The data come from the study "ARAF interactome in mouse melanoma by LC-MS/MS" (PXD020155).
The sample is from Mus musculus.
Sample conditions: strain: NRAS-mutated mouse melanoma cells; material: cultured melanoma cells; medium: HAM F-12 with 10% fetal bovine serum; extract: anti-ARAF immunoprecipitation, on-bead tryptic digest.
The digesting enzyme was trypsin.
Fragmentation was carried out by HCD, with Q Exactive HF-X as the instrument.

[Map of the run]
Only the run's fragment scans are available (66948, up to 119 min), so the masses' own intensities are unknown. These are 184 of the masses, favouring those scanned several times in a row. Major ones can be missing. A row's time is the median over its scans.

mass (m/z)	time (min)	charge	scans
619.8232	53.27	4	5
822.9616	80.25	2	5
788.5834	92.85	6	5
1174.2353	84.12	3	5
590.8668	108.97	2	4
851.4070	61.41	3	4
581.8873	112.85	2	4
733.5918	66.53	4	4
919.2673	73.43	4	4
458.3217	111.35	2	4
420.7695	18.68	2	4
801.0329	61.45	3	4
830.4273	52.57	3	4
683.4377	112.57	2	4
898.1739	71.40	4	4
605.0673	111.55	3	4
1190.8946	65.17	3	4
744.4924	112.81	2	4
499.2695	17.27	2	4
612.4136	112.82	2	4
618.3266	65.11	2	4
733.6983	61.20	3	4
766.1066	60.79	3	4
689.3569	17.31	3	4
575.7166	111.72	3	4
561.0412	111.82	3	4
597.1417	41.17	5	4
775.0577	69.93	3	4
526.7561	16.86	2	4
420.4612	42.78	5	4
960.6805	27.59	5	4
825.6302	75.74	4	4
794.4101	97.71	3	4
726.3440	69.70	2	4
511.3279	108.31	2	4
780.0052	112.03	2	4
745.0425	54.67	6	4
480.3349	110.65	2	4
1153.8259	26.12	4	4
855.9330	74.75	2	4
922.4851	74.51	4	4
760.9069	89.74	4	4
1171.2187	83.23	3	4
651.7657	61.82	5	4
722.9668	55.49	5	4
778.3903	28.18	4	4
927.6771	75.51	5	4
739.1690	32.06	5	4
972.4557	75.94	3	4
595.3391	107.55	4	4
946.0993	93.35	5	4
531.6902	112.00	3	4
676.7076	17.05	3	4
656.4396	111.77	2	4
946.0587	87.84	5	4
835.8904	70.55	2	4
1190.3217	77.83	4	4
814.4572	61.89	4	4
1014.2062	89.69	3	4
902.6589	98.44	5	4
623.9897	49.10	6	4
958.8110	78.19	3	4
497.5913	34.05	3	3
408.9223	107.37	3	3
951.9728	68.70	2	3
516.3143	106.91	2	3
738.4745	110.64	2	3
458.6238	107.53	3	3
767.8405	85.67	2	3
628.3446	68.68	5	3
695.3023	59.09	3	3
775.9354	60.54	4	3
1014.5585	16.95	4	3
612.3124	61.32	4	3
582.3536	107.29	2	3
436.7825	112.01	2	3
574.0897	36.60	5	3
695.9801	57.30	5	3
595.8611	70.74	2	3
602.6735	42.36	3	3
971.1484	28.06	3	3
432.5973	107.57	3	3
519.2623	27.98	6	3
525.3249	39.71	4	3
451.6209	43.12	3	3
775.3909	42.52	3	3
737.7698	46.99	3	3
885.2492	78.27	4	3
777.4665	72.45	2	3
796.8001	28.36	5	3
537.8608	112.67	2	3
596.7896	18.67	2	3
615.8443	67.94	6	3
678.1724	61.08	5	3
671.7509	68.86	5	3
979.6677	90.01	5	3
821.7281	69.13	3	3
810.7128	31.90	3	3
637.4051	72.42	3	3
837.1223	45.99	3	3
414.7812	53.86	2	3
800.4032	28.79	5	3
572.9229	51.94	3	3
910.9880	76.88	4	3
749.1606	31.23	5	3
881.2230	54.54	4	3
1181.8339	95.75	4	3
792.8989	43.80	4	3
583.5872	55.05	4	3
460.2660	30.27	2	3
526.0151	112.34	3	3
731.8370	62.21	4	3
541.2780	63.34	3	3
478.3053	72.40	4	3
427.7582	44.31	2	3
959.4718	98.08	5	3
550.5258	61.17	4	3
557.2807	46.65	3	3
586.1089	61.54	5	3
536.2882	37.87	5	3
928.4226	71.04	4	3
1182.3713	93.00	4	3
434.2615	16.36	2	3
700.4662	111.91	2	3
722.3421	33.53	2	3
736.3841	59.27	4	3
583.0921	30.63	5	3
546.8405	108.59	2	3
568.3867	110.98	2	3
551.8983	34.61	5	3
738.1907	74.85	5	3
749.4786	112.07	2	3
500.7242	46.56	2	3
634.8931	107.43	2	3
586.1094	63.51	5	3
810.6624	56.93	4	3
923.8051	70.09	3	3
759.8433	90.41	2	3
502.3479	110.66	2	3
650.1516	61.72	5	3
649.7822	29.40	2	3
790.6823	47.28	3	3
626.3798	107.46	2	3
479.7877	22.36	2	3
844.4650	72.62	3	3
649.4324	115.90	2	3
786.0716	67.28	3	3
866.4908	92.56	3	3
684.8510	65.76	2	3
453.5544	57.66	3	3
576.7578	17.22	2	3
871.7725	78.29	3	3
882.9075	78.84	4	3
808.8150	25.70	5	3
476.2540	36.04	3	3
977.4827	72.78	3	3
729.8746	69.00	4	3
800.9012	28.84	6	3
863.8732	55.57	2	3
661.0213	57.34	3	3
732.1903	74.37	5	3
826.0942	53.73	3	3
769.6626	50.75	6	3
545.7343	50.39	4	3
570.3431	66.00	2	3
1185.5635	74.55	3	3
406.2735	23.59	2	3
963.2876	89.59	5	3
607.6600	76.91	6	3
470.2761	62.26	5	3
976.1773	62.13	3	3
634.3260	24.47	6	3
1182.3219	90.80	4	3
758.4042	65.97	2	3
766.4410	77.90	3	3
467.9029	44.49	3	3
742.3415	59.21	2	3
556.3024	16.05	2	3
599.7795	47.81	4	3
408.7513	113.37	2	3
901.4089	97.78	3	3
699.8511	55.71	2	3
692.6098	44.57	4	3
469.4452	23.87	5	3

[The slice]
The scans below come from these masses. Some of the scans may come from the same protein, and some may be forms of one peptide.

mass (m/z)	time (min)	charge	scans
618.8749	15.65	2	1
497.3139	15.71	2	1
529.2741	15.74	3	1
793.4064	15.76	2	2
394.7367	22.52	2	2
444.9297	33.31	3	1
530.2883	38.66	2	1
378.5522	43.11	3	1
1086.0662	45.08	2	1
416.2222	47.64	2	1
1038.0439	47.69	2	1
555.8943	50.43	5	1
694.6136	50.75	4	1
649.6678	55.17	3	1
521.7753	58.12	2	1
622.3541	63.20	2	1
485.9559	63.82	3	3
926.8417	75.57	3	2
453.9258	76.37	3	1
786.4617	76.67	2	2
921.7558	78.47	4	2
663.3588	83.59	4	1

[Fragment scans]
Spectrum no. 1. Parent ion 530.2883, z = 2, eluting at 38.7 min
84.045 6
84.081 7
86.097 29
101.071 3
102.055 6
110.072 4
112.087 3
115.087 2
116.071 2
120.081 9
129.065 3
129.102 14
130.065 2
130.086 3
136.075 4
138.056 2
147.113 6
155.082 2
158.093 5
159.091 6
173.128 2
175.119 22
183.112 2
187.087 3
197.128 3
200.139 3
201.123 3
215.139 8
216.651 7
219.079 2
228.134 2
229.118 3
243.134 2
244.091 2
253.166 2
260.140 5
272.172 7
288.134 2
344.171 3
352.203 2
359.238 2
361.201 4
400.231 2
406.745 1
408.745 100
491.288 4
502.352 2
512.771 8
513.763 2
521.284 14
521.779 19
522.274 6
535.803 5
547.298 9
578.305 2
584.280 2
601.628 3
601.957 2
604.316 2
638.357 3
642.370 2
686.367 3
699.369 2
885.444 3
Top candidate: QDIRSVWR
ID confidence: good
Close rivals: -
Annotated peaks: 84.045 [immonium Q-17] | 86.097 [immonium L/I] | 101.071 [a1] | 112.087 [immonium R-17] | 158.093 [y1-17] | 159.091 [immonium W] | 175.119 [y1] | 201.123 [internal DI-28] | 229.118 [internal DI] | 244.091 [b2] | 344.171 [y2-17] | 352.203 [y5^2+] | 361.201 [y2] | 400.231 [y6-17^2+] | 408.745 [y6^2+] | 521.284 [parent-18^2+] | 521.779 [parent-17^2+] | 547.298 [y4] | 686.367 [y5-17] | 699.369 [b6] | 885.444 [b7]

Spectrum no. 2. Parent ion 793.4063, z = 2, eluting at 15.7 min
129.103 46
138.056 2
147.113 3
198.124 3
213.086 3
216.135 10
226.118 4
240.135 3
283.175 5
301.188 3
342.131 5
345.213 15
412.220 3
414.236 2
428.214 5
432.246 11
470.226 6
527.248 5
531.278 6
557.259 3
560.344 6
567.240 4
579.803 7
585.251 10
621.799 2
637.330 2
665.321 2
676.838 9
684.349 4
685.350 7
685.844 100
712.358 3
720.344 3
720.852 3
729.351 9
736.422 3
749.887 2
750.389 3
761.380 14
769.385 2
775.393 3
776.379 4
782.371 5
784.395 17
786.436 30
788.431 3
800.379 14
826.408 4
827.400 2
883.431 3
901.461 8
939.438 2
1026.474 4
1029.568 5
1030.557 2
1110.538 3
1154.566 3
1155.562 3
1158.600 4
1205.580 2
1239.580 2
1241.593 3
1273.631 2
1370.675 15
Top candidate: SKPDEKDPEKSPTK
ID confidence: firm
Close rivals: -
Annotated peaks: 129.103 [y1-18] | 147.113 [y1] | 198.124 [b2-18] | 213.086 [internal PD] | 216.135 [b2] | 342.131 [internal PDE] | 345.213 [y3] | 414.236 [y4-18] | 428.214 [b4] | 432.246 [y4] | 470.226 [internal KPDE] | 557.259 [b5] | 560.344 [y5] | 579.803 [y10^2+] | 585.251 [internal PDEKD] | 676.838 [y12-18^2+] | 685.350 [b6] | 685.844 [y12^2+] | 749.887 [y13^2+] | 750.389 [y13^2+ 13C] | 782.371 [b7-18] | 784.395 [parent-18^2+] | 786.436 [y7] | 800.379 [b7] | 901.461 [y8] | 1026.474 [b9] | 1029.568 [y9] | 1154.566 [b10] | 1155.562 [b10 13C] | 1158.600 [y10] | 1241.593 [b11] | 1273.631 [y11] | 1370.675 [y12]

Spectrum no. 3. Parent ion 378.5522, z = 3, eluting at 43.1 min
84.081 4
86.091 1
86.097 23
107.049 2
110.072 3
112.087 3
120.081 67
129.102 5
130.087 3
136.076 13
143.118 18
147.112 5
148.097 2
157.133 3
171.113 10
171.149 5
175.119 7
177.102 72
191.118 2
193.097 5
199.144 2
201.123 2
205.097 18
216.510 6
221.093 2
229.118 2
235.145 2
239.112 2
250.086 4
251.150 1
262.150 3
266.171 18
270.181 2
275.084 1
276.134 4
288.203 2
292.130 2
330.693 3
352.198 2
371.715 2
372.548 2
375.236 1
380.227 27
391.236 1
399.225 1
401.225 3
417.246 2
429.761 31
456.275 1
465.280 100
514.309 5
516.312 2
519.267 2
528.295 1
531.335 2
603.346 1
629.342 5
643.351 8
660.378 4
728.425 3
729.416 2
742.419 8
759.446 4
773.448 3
Top candidate: GFAVVEIRSR
ID confidence: firm
Close rivals: -
Annotated peaks: 86.097 [immonium L/I] | 112.087 [immonium R-17] | 120.081 [immonium F] | 143.118 [internal AV-28] | 171.113 [internal AV] | 171.149 [internal VV-28] | 175.119 [y1] | 177.102 [a2] | 199.144 [internal VV] | 201.123 [internal VE-28] | 205.097 [b2] | 229.118 [internal VE] | 262.150 [y2] | 266.171 [y4^2+] | 270.181 [internal AVV] | 276.134 [b3] | 330.693 [y5^2+] | 371.715 [y6-17^2+] | 372.548 [parent-18^3+] | 380.227 [y6^2+] | 399.225 [internal AVVE] | 401.225 [y3-17] | 429.761 [y7^2+] | 456.275 [y8-18^2+] | 465.280 [y8^2+] | 514.309 [y4-17] | 531.335 [y4] | 643.351 [y5-17] | 660.378 [y5] | 742.419 [y6-17] | 759.446 [y6]

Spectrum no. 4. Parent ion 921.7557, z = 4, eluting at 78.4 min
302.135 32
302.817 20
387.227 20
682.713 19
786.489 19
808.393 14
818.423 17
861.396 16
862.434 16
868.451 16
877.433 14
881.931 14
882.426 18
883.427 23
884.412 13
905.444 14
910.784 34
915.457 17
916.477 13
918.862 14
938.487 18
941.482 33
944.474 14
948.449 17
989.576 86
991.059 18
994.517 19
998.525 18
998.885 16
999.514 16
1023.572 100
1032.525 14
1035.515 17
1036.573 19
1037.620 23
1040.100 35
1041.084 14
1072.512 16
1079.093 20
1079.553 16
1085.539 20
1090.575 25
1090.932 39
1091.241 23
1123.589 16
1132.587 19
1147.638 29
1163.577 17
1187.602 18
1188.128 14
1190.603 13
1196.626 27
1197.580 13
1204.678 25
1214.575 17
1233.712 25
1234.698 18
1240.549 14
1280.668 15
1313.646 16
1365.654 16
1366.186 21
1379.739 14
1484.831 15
Top candidate: VSDIYLSKEQINSQTPGNLLHLFFTNVRPPKK
ID confidence: good
Close rivals: -
Annotated peaks: 302.135 [b3] | 989.576 [y17^2+] | 1035.515 [b9] | 1040.100 [y18^2+] | 1147.638 [y20^2+] | 1163.577 [b10] | 1204.678 [y21^2+] | 1233.712 [y10]

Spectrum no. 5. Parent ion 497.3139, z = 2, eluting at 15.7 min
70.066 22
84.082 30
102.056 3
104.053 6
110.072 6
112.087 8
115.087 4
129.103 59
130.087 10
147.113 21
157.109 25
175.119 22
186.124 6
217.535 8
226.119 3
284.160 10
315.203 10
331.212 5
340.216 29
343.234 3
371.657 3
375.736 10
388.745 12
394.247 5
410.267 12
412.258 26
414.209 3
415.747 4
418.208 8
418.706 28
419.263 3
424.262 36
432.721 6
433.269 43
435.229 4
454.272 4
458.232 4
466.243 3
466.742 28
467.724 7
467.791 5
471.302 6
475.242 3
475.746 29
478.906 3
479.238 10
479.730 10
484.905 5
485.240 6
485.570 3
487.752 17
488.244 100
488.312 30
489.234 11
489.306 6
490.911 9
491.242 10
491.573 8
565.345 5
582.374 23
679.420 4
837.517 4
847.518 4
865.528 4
Top candidate: RPVTKPPAK
ID confidence: firm
Close rivals: -
Annotated peaks: 70.066 [immonium P] | 84.082 [immonium K-17] | 112.087 [immonium R-17] | 129.103 [y1-18] | 130.087 [y1-17] | 147.113 [y1] | 315.203 [y3] | 331.212 [b6-18^2+] | 340.216 [b6^2+] | 388.745 [b7^2+] | 394.247 [y4-18] | 412.258 [y4] | 415.747 [b8-17^2+] | 419.263 [y8^2+] | 424.262 [b8^2+] | 454.272 [b4] | 488.312 [parent-18^2+] | 565.345 [b5-17] | 582.374 [b5] | 679.420 [b6] | 837.517 [y8] | 847.518 [b8]

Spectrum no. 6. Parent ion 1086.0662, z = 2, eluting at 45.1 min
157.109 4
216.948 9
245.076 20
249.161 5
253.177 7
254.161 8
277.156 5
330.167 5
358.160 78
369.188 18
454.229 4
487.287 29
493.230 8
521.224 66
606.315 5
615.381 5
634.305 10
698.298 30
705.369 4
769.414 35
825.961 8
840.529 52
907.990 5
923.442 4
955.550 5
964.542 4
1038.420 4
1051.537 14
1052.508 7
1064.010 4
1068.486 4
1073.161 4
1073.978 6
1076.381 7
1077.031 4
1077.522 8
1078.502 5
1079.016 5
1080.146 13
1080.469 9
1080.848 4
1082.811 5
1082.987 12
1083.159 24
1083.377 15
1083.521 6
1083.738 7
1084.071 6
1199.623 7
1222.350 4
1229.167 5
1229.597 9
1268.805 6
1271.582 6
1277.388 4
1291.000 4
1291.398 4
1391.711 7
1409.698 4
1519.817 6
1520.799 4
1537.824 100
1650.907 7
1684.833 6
Top candidate: DEIYIPLQDEDPKKPKDK
ID confidence: firm
Close rivals: -
Annotated peaks: 245.076 [b2] | 249.161 [internal IY-28] | 277.156 [internal IY] | 330.167 [a3] | 358.160 [b3] | 454.229 [internal PLQD] | 487.287 [y4] | 493.230 [a4] | 521.224 [b4] | 606.315 [a5] | 615.381 [y5] | 634.305 [b5] | 698.298 [internal PLQDED] | 769.414 [y13^2+] | 825.961 [y14^2+] | 840.529 [y7] | 955.550 [y8] | 1199.623 [y10] | 1519.817 [y13-18] | 1520.799 [y13-17] | 1537.824 [y13] | 1650.907 [y14] | 1684.833 [b14]

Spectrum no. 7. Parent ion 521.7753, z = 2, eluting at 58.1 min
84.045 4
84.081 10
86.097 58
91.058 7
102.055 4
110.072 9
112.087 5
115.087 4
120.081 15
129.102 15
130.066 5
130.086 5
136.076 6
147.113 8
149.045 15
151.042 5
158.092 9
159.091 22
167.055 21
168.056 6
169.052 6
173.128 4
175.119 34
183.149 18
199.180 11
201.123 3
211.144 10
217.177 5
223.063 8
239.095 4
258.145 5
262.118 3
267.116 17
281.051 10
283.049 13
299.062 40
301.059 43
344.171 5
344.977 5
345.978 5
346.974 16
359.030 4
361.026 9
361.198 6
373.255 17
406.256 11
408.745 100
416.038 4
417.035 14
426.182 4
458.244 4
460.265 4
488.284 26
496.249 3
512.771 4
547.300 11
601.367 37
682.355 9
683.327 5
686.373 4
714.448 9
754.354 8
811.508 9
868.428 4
Relative to scan 1, this peptide measures about 17.03 Da lighter. The peaks in common include scan 1's y1, y2, y4 and y6^2+. Moved by the same mass: that scan's b6 to 682.355, b7 to 868.428.
Top candidate: [-17.0265]-QDIRSVWR
ID confidence: firm
Close rivals: -
Annotated peaks: 84.045 [a1] | 86.097 [immonium L/I] | 112.087 [immonium R-17] | 158.092 [y1-17] | 159.091 [immonium W] | 175.119 [y1] | 344.171 [y2-17] | 361.198 [y2] | 408.745 [y6^2+] | 460.265 [y3] | 496.249 [b4] | 512.771 [parent-18^2+] | 547.300 [y4] | 682.355 [b6] | 686.373 [y5-17] | 868.428 [b7]

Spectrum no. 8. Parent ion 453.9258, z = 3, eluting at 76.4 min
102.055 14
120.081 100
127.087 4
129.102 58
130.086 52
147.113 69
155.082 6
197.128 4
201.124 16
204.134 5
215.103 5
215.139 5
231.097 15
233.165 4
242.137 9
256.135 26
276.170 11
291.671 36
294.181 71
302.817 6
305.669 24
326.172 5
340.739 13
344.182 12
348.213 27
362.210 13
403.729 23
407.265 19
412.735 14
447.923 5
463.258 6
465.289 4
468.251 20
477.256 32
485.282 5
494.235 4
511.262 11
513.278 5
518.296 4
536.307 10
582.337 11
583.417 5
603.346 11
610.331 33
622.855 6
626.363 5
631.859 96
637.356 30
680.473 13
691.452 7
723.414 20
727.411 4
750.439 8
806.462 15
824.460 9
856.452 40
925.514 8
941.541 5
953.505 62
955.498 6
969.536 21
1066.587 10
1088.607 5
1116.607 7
Top candidate: PGAREVLTEIFK
ID confidence: firm
Close rivals: -
Annotated peaks: 102.055 [immonium E] | 120.081 [immonium F] | 127.087 [a2] | 129.102 [y1-18] | 130.086 [y1-17] | 147.113 [y1] | 155.082 [b2] | 197.128 [internal LT-18] | 204.134 [y3^2+] | 215.139 [internal LT] | 231.097 [internal TE] | 256.135 [b5^2+] | 276.170 [y2-18] | 294.181 [y2] | 305.669 [b6^2+] | 326.172 [internal LTE-18] | 344.182 [internal LTE] | 362.210 [b7^2+] | 403.729 [b8-18^2+] | 407.265 [y3] | 412.735 [b8^2+] | 447.923 [parent-18^3+] | 468.251 [b9-18^2+] | 477.256 [b9^2+] | 494.235 [b5-17] | 511.262 [b5] | 518.296 [y4-18] | 536.307 [y4] | 582.337 [a6] | 603.346 [y10^2+] | 610.331 [b6] | 622.855 [y11-18^2+] | 631.859 [y11^2+] | 637.356 [y5] | 723.414 [b7] | 750.439 [y6] | 824.460 [b8] | 925.514 [a9] | 953.505 [b9] | 1066.587 [b10]

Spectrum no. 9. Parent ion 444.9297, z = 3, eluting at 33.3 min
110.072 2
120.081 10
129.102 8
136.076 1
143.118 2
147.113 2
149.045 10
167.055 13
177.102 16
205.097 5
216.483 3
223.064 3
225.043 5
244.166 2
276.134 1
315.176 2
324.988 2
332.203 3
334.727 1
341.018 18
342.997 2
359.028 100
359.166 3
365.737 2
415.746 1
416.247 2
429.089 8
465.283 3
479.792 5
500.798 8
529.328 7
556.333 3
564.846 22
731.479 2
Compared with scan 3, the neutral mass is about 199.13 Da heavier. Shared peaks include that scan's b2 and b3. Shifted by that mass, divided by the ion's charge: that scan's y4^2+ to 365.737 (y6^2+ here), y6^2+ to 479.792 (y8^2+ here), y7^2+ to 529.328 (y9^2+ here), y8^2+ to 564.846 (y10^2+ here).
Top candidate: GFAVVEIRSRAK
ID confidence: good
Close rivals: -
Annotated peaks: 120.081 [immonium F] | 129.102 [y1-18] | 147.113 [y1] | 177.102 [a2] | 205.097 [b2] | 276.134 [b3] | 315.176 [internal SRA] | 365.737 [y6^2+] | 479.792 [y8^2+] | 529.328 [y9^2+] | 556.333 [y10-17^2+] | 564.846 [y10^2+]

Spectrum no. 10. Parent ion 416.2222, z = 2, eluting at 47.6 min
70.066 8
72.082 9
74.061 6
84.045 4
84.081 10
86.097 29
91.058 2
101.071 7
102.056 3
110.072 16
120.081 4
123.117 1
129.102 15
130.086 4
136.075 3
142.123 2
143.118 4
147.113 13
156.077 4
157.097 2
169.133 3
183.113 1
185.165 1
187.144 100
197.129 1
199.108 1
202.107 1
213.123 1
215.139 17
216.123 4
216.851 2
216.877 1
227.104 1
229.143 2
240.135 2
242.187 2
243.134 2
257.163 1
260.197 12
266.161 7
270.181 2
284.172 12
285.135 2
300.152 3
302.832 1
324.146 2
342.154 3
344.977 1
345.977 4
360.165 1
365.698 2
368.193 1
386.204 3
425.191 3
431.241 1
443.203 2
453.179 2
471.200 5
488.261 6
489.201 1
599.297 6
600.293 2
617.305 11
Top candidate: TLEGFHK
ID confidence: firm
Close rivals: -
Annotated peaks: 74.061 [a1] | 84.045 [immonium E-18] | 84.081 [immonium K-17] | 86.097 [immonium L/I] | 102.056 [immonium E] | 110.072 [immonium H] | 120.081 [immonium F] | 129.102 [y1-18] | 130.086 [y1-17] | 147.113 [y1] | 187.144 [a2] | 197.129 [b2-18] | 215.139 [b2] | 243.134 [internal LE] | 266.161 [y2-18] | 284.172 [y2] | 285.135 [internal FH] | 300.152 [y5-18^2+] | 342.154 [internal GFH] | 365.698 [y6^2+] | 431.241 [y3] | 471.200 [internal EGFH] | 488.261 [y4] | 599.297 [y5-18] | 617.305 [y5]

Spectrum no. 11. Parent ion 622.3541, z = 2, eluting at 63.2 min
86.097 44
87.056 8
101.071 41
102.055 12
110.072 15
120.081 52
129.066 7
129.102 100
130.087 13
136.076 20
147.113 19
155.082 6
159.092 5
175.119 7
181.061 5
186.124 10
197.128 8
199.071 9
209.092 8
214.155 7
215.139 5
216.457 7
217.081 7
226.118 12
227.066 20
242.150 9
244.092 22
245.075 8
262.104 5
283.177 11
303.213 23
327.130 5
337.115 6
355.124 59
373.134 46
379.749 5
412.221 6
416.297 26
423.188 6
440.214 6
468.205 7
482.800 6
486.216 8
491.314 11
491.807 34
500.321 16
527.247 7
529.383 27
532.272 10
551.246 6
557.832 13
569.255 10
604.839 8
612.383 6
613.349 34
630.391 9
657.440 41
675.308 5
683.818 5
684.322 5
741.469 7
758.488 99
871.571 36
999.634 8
Top candidate: EDQLTQILRK
ID confidence: firm
Close rivals: -
Annotated peaks: 86.097 [immonium L/I] | 101.071 [immonium Q] | 102.055 [a1] | 129.102 [y1-18] | 130.087 [y1-17] | 147.113 [y1] | 197.128 [internal LT-18] | 214.155 [internal QL-28] | 215.139 [internal LT] | 217.081 [a2] | 227.066 [b2-18] | 242.150 [internal QL] | 244.092 [internal DQ] | 245.075 [b2] | 303.213 [y2] | 355.124 [b3-18] | 373.134 [b3] | 379.749 [y6^2+] | 416.297 [y3] | 468.205 [b4-18] | 486.216 [b4] | 491.314 [y8-18^2+] | 491.807 [y8-17^2+] | 500.321 [y8^2+] | 529.383 [y4] | 557.832 [y9^2+] | 569.255 [b5-18] | 613.349 [parent-18^2+] | 657.440 [y5] | 758.488 [y6] | 871.571 [y7] | 999.634 [y8]

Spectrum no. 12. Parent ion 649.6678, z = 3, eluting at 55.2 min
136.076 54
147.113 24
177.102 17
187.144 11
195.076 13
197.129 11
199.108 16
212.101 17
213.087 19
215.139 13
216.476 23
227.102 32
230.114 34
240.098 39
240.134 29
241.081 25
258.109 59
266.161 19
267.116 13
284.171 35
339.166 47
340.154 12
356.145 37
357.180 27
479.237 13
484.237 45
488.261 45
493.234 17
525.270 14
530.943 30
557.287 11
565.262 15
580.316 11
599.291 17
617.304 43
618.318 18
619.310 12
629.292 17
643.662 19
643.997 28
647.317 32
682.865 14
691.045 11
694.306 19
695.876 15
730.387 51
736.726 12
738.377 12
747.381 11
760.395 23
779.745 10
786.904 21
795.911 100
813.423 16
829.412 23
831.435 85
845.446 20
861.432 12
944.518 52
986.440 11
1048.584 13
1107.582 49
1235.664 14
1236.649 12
Relative to scan 10, the neutral mass is about 1115.55 Da heavier. Shared peaks include scan 10's y1, y2, y4 and y5.
Top candidate: QEVPEEKYLTLEGFHK
ID confidence: firm
Close rivals: -
Annotated peaks: 136.076 [immonium Y] | 147.113 [y1] | 187.144 [internal LT-28] | 197.129 [internal VP] | 199.108 [internal PE-28] | 215.139 [internal LT] | 227.102 [internal PE] | 230.114 [a2] | 240.098 [b2-18] | 241.081 [b2-17] | 258.109 [b2] | 266.161 [y2-18] | 284.171 [y2] | 339.166 [b3-18] | 340.154 [b3-17] | 356.145 [internal PEE] | 357.180 [b3] | 484.237 [internal PEEK] | 488.261 [y4] | 493.234 [b8-18^2+] | 530.943 [y13^3+] | 565.262 [b5-18] | 599.291 [y5-18] | 617.304 [y5] | 643.662 [parent-18^3+] | 643.997 [parent-17^3+] | 682.865 [y11^2+] | 694.306 [b6-18] | 730.387 [y6] | 738.377 [y12-18^2+] | 747.381 [y12^2+] | 786.904 [y13-18^2+] | 795.911 [y13^2+] | 813.423 [y7-18] | 831.435 [y7] | 845.446 [y14^2+] | 944.518 [y8] | 986.440 [b8-17] | 1107.582 [y9]

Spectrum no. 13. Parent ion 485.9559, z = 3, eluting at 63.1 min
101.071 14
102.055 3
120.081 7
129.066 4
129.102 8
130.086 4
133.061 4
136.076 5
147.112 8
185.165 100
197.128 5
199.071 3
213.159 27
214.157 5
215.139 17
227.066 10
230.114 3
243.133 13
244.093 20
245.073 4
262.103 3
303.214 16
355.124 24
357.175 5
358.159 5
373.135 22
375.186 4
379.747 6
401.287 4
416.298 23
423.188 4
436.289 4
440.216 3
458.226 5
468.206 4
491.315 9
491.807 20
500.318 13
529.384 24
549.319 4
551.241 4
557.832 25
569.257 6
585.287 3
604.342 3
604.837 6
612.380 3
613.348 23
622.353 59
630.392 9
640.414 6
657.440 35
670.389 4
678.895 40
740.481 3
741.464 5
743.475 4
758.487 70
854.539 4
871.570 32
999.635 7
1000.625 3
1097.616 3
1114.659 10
Compared with scan 11, the neutral mass is about 212.15 Da heavier. Recurring here: scan 11's y4, y5, y6, y6^2+, y7, y8, y8^2+ and y9^2+. Shifted by that mass: scan 11's b3 to 585.287 (b5 here).
Top candidate: VLEDQLTQILRK
ID confidence: firm
Close rivals: -
Annotated peaks: 101.071 [immonium Q] | 102.055 [immonium E] | 129.102 [y1-18] | 130.086 [y1-17] | 147.112 [y1] | 185.165 [a2] | 197.128 [internal LT-18] | 213.159 [b2] | 215.139 [internal LT] | 230.114 [internal TQ] | 243.133 [internal LE] | 244.093 [internal DQ] | 303.214 [y2] | 355.124 [internal EDQ-18] | 357.175 [internal DQL] | 358.159 [internal LED] | 373.135 [internal EDQ] | 379.747 [y6^2+] | 416.298 [y3] | 436.289 [y7^2+] | 458.226 [internal DQLT] | 491.315 [y8-18^2+] | 491.807 [y8-17^2+] | 500.318 [y8^2+] | 529.384 [y4] | 549.319 [y9-17^2+] | 557.832 [y9^2+] | 585.287 [b5] | 613.348 [y10-18^2+] | 622.353 [y10^2+] | 640.414 [y5-17] | 657.440 [y5] | 678.895 [y11^2+] | 740.481 [y6-18] | 741.464 [y6-17] | 758.487 [y6] | 854.539 [y7-17] | 871.570 [y7] | 999.635 [y8] | 1114.659 [y9]

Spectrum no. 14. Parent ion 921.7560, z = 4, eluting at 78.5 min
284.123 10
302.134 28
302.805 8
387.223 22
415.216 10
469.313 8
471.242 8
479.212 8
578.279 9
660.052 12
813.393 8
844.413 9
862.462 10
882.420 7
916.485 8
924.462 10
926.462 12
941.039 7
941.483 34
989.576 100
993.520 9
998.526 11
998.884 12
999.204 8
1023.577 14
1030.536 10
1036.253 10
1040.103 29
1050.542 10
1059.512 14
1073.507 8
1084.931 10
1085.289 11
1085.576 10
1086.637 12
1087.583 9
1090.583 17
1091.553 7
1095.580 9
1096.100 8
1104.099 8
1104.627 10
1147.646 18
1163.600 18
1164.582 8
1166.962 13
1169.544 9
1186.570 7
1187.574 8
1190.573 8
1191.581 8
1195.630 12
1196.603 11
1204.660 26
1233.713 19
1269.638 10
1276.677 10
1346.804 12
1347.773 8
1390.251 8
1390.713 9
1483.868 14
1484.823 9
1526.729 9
The same precursor as scan 4 and at about the same time. Shared peaks include that scan's b3, b10, y10, y17^2+, y18^2+, y20^2+ and y21^2+.
Top candidate: VSDIYLSKEQINSQTPGNLLHLFFTNVRPPKK
ID confidence: good
Close rivals: -
Annotated peaks: 284.123 [b3-18] | 302.134 [b3] | 387.223 [a4] | 415.216 [b4] | 469.313 [y4] | 479.212 [internal SDIY] | 578.279 [b5] | 660.052 [y17^3+] | 941.039 [y16^2+] | 989.576 [y17^2+] | 1036.253 [y27^3+] | 1040.103 [y18^2+] | 1086.637 [y9] | 1090.583 [y28^3+] | 1147.646 [y20^2+] | 1163.600 [b10] | 1195.630 [y31^3+] | 1204.660 [y21^2+] | 1233.713 [y10] | 1276.677 [b11] | 1346.804 [y11] | 1390.713 [b12] | 1483.868 [y12]

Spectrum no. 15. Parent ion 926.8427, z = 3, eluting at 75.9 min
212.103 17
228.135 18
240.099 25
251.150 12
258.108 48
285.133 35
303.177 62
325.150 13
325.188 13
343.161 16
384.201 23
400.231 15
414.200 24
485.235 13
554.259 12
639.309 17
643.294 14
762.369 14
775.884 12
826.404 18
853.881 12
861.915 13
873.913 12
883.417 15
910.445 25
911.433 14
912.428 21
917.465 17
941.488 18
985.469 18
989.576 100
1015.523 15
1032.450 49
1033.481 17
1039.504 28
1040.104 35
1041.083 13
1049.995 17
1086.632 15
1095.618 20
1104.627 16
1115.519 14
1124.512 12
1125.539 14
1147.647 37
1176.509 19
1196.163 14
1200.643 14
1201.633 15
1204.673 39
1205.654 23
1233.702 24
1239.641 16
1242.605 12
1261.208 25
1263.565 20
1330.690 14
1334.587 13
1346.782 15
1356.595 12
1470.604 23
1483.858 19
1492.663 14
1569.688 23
Against scan 4, the neutral mass is about 905.49 Da lighter. The peaks in common include that scan's y10, y17^2+, y18^2+, y20^2+ and y21^2+.
Top candidate: EQINSQTPGNLLHLFFTNVRPPKK
ID confidence: good
Close rivals: -
Annotated peaks: 240.099 [b2-18] | 258.108 [b2] | 414.200 [internal SQTP] | 485.235 [b4] | 554.259 [b5-18] | 989.576 [y17^2+] | 1040.104 [y18^2+] | 1086.632 [y9] | 1095.618 [y19-17^2+] | 1147.647 [y20^2+] | 1196.163 [y21-17^2+] | 1204.673 [y21^2+] | 1233.702 [y10] | 1261.208 [y22^2+] | 1346.782 [y11] | 1483.858 [y12]

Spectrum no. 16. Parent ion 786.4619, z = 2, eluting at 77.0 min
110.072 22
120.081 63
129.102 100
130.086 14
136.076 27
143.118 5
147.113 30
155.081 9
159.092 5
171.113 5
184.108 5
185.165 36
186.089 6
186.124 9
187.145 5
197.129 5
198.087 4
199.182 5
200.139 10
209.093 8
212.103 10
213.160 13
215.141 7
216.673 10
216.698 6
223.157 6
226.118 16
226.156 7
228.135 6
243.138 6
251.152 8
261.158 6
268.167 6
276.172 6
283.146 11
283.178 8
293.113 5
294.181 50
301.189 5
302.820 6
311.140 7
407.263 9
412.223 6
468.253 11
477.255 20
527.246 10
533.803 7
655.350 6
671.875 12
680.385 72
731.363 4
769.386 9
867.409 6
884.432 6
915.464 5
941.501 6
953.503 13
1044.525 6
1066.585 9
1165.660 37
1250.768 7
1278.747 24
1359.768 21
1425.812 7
Relative to scan 8, this peptide measures about 212.15 Da heavier. The peaks in common include scan 8's y1, y2 and y3. Moved by the same mass: that scan's b9 to 1165.660 (b11 here), b10 to 1278.747 (b12 here).
Top candidate: LVPGAREVLTEIFK
ID confidence: good
Close rivals: -
Annotated peaks: 120.081 [immonium F] | 129.102 [y1-18] | 130.086 [y1-17] | 147.113 [y1] | 155.081 [internal PG] | 185.165 [a2] | 187.145 [internal LT-28] | 197.129 [internal VP] | 213.160 [b2] | 215.141 [internal LT] | 226.118 [internal PGA] | 261.158 [internal IF] | 276.172 [y2-18] | 294.181 [y2] | 407.263 [y3] | 671.875 [y12-17^2+] | 680.385 [y12^2+] | 1165.660 [b11] | 1278.747 [b12] | 1359.768 [y12] | 1425.812 [b13]

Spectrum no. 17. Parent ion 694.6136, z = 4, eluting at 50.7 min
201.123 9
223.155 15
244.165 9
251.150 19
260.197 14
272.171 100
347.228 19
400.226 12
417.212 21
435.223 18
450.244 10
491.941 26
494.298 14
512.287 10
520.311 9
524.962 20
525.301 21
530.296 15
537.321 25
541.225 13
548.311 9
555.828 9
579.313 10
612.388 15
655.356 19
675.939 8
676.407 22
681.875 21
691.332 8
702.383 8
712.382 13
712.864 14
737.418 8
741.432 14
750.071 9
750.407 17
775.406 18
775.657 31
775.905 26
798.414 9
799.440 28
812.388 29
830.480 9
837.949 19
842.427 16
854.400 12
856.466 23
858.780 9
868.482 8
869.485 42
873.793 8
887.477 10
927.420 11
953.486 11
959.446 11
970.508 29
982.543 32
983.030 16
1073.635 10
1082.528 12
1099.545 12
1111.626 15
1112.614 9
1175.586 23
Top candidate: HLAITPARLHPHEVYLDPADAADPR
ID confidence: good
Close rivals: -
Annotated peaks: 223.155 [a2] | 251.150 [b2] | 272.171 [y2] | 491.941 [b13^3+] | 524.962 [b14^3+] | 525.301 [b14^3+ 13C] | 541.225 [internal PADAAD] | 555.828 [b10^2+] | 579.313 [b15^3+] | 655.356 [b17^3+] | 737.418 [b13^2+] | 812.388 [y8] | 842.427 [y23^3+] | 868.482 [b15^2+] | 927.420 [y9] | 982.543 [b17^2+]
Likely interfering peptide: IRTLQEQLENGPNTQLAR [z=3] - 799.440 [y7] | 856.466 [y8] | 869.485 [b7] | 970.508 [y9] | 1099.545 [y10]

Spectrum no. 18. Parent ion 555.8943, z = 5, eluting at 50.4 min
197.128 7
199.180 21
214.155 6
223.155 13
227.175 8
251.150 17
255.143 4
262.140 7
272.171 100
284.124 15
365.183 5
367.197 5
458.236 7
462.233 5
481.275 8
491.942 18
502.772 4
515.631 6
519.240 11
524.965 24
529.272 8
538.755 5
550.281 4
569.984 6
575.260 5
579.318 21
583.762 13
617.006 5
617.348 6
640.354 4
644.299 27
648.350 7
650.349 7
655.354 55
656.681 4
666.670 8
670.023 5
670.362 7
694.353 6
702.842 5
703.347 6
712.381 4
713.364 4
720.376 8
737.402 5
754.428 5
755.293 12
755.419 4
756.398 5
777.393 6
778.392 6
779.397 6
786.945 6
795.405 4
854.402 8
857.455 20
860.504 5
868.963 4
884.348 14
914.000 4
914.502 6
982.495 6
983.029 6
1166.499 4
The same neutral mass as scan 17, at another charge and at about the same time. The peaks in common include scan 17's b2, b13^2+, b13^3+, b14^3+, b15^3+, b17^3+ and y2.
Top candidate: HLAITPARLHPHEVYLDPADAADPR
ID confidence: good
Close rivals: -
Annotated peaks: 223.155 [a2] | 251.150 [b2] | 255.143 [y2-17] | 272.171 [y2] | 284.124 [internal DPA] | 458.236 [y4] | 491.942 [b13^3+] | 524.965 [b14^3+] | 529.272 [y5] | 579.318 [b15^3+] | 617.006 [b16^3+] | 644.299 [y6] | 655.354 [b17^3+] | 737.402 [b13^2+] | 786.945 [b14^2+] | 860.504 [b8]

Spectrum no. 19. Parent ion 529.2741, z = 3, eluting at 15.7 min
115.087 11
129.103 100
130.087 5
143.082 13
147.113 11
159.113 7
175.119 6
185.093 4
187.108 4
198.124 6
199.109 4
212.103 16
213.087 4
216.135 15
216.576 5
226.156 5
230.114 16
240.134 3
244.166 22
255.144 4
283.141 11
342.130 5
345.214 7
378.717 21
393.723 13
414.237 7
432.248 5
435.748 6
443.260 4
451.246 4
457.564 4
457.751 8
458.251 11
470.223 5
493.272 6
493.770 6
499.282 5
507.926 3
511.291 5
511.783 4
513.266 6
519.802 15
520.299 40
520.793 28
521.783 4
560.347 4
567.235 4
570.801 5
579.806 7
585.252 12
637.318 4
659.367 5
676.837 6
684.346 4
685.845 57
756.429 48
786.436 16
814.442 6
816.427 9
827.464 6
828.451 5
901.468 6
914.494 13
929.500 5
The same neutral mass as scan 2, in a different charge state and at about the same time. The peaks in common include scan 2's y1, y3, y4, y5, y7, y8, y10^2+ and y12^2+.
Top candidate: SKPDEKDPEKSPTK
ID confidence: good
Close rivals: -
Annotated peaks: 129.103 [y1-18] | 130.087 [y1-17] | 147.113 [y1] | 198.124 [b2-18] | 199.109 [b2-17] | 216.135 [b2] | 342.130 [internal PDE] | 345.214 [y3] | 393.723 [y7^2+] | 414.237 [y4-18] | 432.248 [y4] | 457.564 [y12^3+] | 470.223 [internal KPDE] | 560.347 [y5] | 570.801 [y10-18^2+] | 579.806 [y10^2+] | 585.252 [internal PDEKD] | 637.318 [y11^2+] | 676.837 [y12-18^2+] | 685.845 [y12^2+] | 786.436 [y7] | 901.468 [y8]

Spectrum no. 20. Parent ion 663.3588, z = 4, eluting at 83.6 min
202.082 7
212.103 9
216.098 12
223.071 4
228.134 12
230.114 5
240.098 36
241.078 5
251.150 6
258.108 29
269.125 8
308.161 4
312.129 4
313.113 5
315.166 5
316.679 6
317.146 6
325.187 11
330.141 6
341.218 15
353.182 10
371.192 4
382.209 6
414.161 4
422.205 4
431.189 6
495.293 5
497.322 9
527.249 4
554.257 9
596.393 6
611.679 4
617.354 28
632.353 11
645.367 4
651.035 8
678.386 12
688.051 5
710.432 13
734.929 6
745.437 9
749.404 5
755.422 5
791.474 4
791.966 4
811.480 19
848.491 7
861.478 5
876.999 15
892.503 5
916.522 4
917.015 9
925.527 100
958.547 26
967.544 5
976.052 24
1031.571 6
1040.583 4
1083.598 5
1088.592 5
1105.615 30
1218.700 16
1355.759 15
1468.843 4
Relative to scan 15, the neutral mass is about 128.10 Da lighter. The peaks in common include scan 15's b2. Shifted by that mass, divided by the ion's charge: scan 15's y9 to 958.547 (y8 here), y10 to 1105.615 (y9 here), y11 to 1218.700 (y10 here), y12 to 1355.759 (y11 here), y17^2+ to 925.527 (y16^2+ here).
Top candidate: EQINSQTPGNLLHLFFTNVRPPK
ID confidence: firm
Close rivals: -
Annotated peaks: 202.082 [internal NS] | 216.098 [internal SQ] | 228.134 [internal IN] | 230.114 [a2] | 240.098 [b2-18] | 251.150 [internal LH] | 258.108 [b2] | 269.125 [internal PGN] | 312.129 [internal NSQ-18] | 315.166 [internal INS] | 317.146 [internal SQT] | 330.141 [internal NSQ] | 341.218 [y3] | 353.182 [b3-18] | 371.192 [b3] | 382.209 [internal PGNL] | 431.189 [internal NSQT] | 495.293 [internal PGNLL] | 497.322 [y4] | 554.257 [b5-18] | 596.393 [y5] | 617.354 [y16^3+] | 632.353 [internal PGNLLH] | 651.035 [y17^3+] | 678.386 [y11^2+] | 710.432 [y6] | 734.929 [y12^2+] | 791.474 [y13^2+] | 811.480 [y7] | 848.491 [y14^2+] | 876.999 [y15^2+] | 916.522 [y16-18^2+] | 917.015 [y16-17^2+] | 925.527 [y16^2+] | 958.547 [y8] | 967.544 [y17-17^2+] | 976.052 [y17^2+] | 1031.571 [y18-17^2+] | 1083.598 [y19^2+] | 1088.592 [y9-17] | 1105.615 [y9] | 1218.700 [y10] | 1355.759 [y11] | 1468.843 [y12]

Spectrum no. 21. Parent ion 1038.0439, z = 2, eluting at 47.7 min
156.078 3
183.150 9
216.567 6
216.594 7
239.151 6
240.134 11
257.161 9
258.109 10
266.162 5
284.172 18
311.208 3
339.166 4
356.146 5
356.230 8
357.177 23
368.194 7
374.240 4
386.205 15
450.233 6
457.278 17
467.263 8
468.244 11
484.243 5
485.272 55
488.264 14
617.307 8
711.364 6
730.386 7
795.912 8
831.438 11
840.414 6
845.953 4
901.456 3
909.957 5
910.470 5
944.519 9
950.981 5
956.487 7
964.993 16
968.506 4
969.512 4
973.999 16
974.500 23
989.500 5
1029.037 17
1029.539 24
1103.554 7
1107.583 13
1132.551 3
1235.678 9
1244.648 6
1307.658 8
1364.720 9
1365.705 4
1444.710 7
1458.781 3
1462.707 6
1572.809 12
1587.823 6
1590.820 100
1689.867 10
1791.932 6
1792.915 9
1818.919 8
Compared with scan 12, this peptide measures about 128.09 Da heavier. Shared peaks include that scan's y2, y4, y5, y6, y7, y8, y9 and y13^2+. Shifted by that mass: that scan's b2 to 386.205 (b3 here), b3 to 485.272 (b4 here).
Top candidate: KQEVPEEKYLTLEGFHK
ID confidence: firm
Close rivals: -
Annotated peaks: 239.151 [b2-18] | 240.134 [b2-17] | 257.161 [b2] | 258.109 [internal QE] | 266.162 [y2-18] | 284.172 [y2] | 339.166 [internal QEV-18] | 356.146 [internal PEE] | 357.177 [internal QEV] | 368.194 [b3-18] | 386.205 [b3] | 457.278 [a4] | 467.263 [b4-18] | 468.244 [b4-17] | 484.243 [internal PEEK] | 485.272 [b4] | 488.264 [y4] | 617.307 [y5] | 711.364 [b6] | 730.386 [y6] | 795.912 [y13^2+] | 831.438 [y7] | 840.414 [b7] | 901.456 [y15-17^2+] | 909.957 [y15^2+] | 944.519 [y8] | 956.487 [b16-17^2+] | 964.993 [b16^2+] | 968.506 [b8] | 969.512 [b8 13C] | 973.999 [y16^2+] | 974.500 [y16^2+ 13C] | 1029.037 [parent-18^2+] | 1029.539 [parent-17^2+] | 1107.583 [y9] | 1235.678 [y10] | 1244.648 [b10] | 1364.720 [y11] | 1458.781 [b12] | 1572.809 [y13-18] | 1587.823 [b13] | 1590.820 [y13] | 1689.867 [y14] | 1791.932 [b15] | 1818.919 [y15]

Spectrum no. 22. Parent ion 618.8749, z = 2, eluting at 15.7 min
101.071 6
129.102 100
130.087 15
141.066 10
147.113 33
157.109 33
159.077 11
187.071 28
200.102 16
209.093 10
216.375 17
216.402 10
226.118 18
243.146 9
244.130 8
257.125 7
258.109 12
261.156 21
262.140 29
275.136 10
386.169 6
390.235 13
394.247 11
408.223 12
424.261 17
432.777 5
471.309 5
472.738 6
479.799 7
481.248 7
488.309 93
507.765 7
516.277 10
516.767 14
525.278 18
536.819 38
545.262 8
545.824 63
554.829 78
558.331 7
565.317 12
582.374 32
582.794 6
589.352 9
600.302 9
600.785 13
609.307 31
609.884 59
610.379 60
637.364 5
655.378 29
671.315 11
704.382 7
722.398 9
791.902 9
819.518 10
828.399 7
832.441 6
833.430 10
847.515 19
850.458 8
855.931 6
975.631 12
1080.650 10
Compared with scan 5, this peptide measures about 243.12 Da heavier. Recurring here: that scan's b5, b8, b8^2+ and y1. Moved by the same mass: scan 5's y4 to 655.378 (y6 here), y8 to 1080.650 (y10 here).
Top candidate: RPVTKPPAKDK
ID confidence: firm
Close rivals: -
Annotated peaks: 129.102 [y1-18] | 130.087 [y1-17] | 147.113 [y1] | 244.130 [y2-18] | 262.140 [y2] | 390.235 [y3] | 394.247 [internal KPPA] | 424.261 [b8^2+] | 479.799 [b9-17^2+] | 488.309 [b9^2+] | 536.819 [b10-18^2+] | 545.824 [b10^2+] | 582.374 [b5] | 637.364 [y6-18] | 655.378 [y6] | 819.518 [a8] | 847.515 [b8] | 1080.650 [y10]

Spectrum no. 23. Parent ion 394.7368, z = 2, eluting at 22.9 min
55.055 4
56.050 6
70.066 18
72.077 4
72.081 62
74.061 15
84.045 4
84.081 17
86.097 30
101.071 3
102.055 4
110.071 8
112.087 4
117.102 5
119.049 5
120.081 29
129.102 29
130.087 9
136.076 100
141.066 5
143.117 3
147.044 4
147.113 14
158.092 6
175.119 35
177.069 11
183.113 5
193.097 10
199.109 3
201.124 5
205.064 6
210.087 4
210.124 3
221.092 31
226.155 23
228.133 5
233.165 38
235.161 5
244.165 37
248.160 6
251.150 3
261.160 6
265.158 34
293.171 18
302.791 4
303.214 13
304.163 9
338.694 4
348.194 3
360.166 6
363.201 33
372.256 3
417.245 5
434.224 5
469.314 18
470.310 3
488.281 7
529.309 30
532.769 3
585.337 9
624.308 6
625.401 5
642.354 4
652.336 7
Top candidate: YGVPKPK
ID confidence: firm
Close rivals: -
Annotated peaks: 70.066 [immonium P] | 72.081 [immonium V] | 84.081 [immonium K-17] | 129.102 [y1-18] | 130.087 [y1-17] | 136.076 [immonium Y] | 147.113 [y1] | 193.097 [a2] | 221.092 [b2] | 226.155 [y2-18] | 235.161 [y4^2+] | 244.165 [y2] | 372.256 [y3] | 469.314 [y4] | 625.401 [y6] | 642.354 [b6]

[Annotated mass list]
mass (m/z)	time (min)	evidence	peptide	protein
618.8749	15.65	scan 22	RPVTKPPAKDK	Hectd4
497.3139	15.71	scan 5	RPVTKPPAK	Hectd4
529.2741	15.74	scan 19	SKPDEKDPEKSPTK	Hectd4
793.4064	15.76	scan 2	SKPDEKDPEKSPTK	Hectd4
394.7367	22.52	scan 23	YGVPKPK	Hectd4
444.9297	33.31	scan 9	GFAVVEIRSRAK	Hectd4
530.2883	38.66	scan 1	QDIRSVWR	Hectd4
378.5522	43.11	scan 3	GFAVVEIRSR	Hectd4
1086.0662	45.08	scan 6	DEIYIPLQDEDPKKPKDK	Hectd4
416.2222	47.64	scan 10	TLEGFHK	Hectd4
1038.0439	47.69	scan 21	KQEVPEEKYLTLEGFHK	Hectd4
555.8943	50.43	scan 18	HLAITPARLHPHEVYLDPADAADPR	Hectd4
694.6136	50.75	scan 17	HLAITPARLHPHEVYLDPADAADPR	Hectd4
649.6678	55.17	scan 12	QEVPEEKYLTLEGFHK	Hectd4
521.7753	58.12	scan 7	[-17.0265]-QDIRSVWR	Hectd4
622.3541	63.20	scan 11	EDQLTQILRK	Hectd4
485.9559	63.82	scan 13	VLEDQLTQILRK	Hectd4
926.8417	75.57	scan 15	EQINSQTPGNLLHLFFTNVRPPKK	Hectd4
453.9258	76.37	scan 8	PGAREVLTEIFK	Hectd4
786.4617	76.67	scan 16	LVPGAREVLTEIFK	Hectd4
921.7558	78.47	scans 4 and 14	VSDIYLSKEQINSQTPGNLLHLFFTNVRPPKK	Hectd4
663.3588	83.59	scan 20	EQINSQTPGNLLHLFFTNVRPPK	Hectd4

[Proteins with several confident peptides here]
- Scans 1, 2, 3, 4, 5, 6, 7, 8, 9, 10, 11, 12, 13, 14, 15, 16, 17, 18, 19, 20, 21, 22 and 23: 19 peptides of HECT domain E3 ubiquitin protein ligase 4 (Hectd4, E9Q2E4). These scans cover residues 3431-3448, 3589-3600, 3667-3680, 3699-3749, 3772-3782, 3808-3838, 3846-3853 and 3900-3924 of its 4418 residues.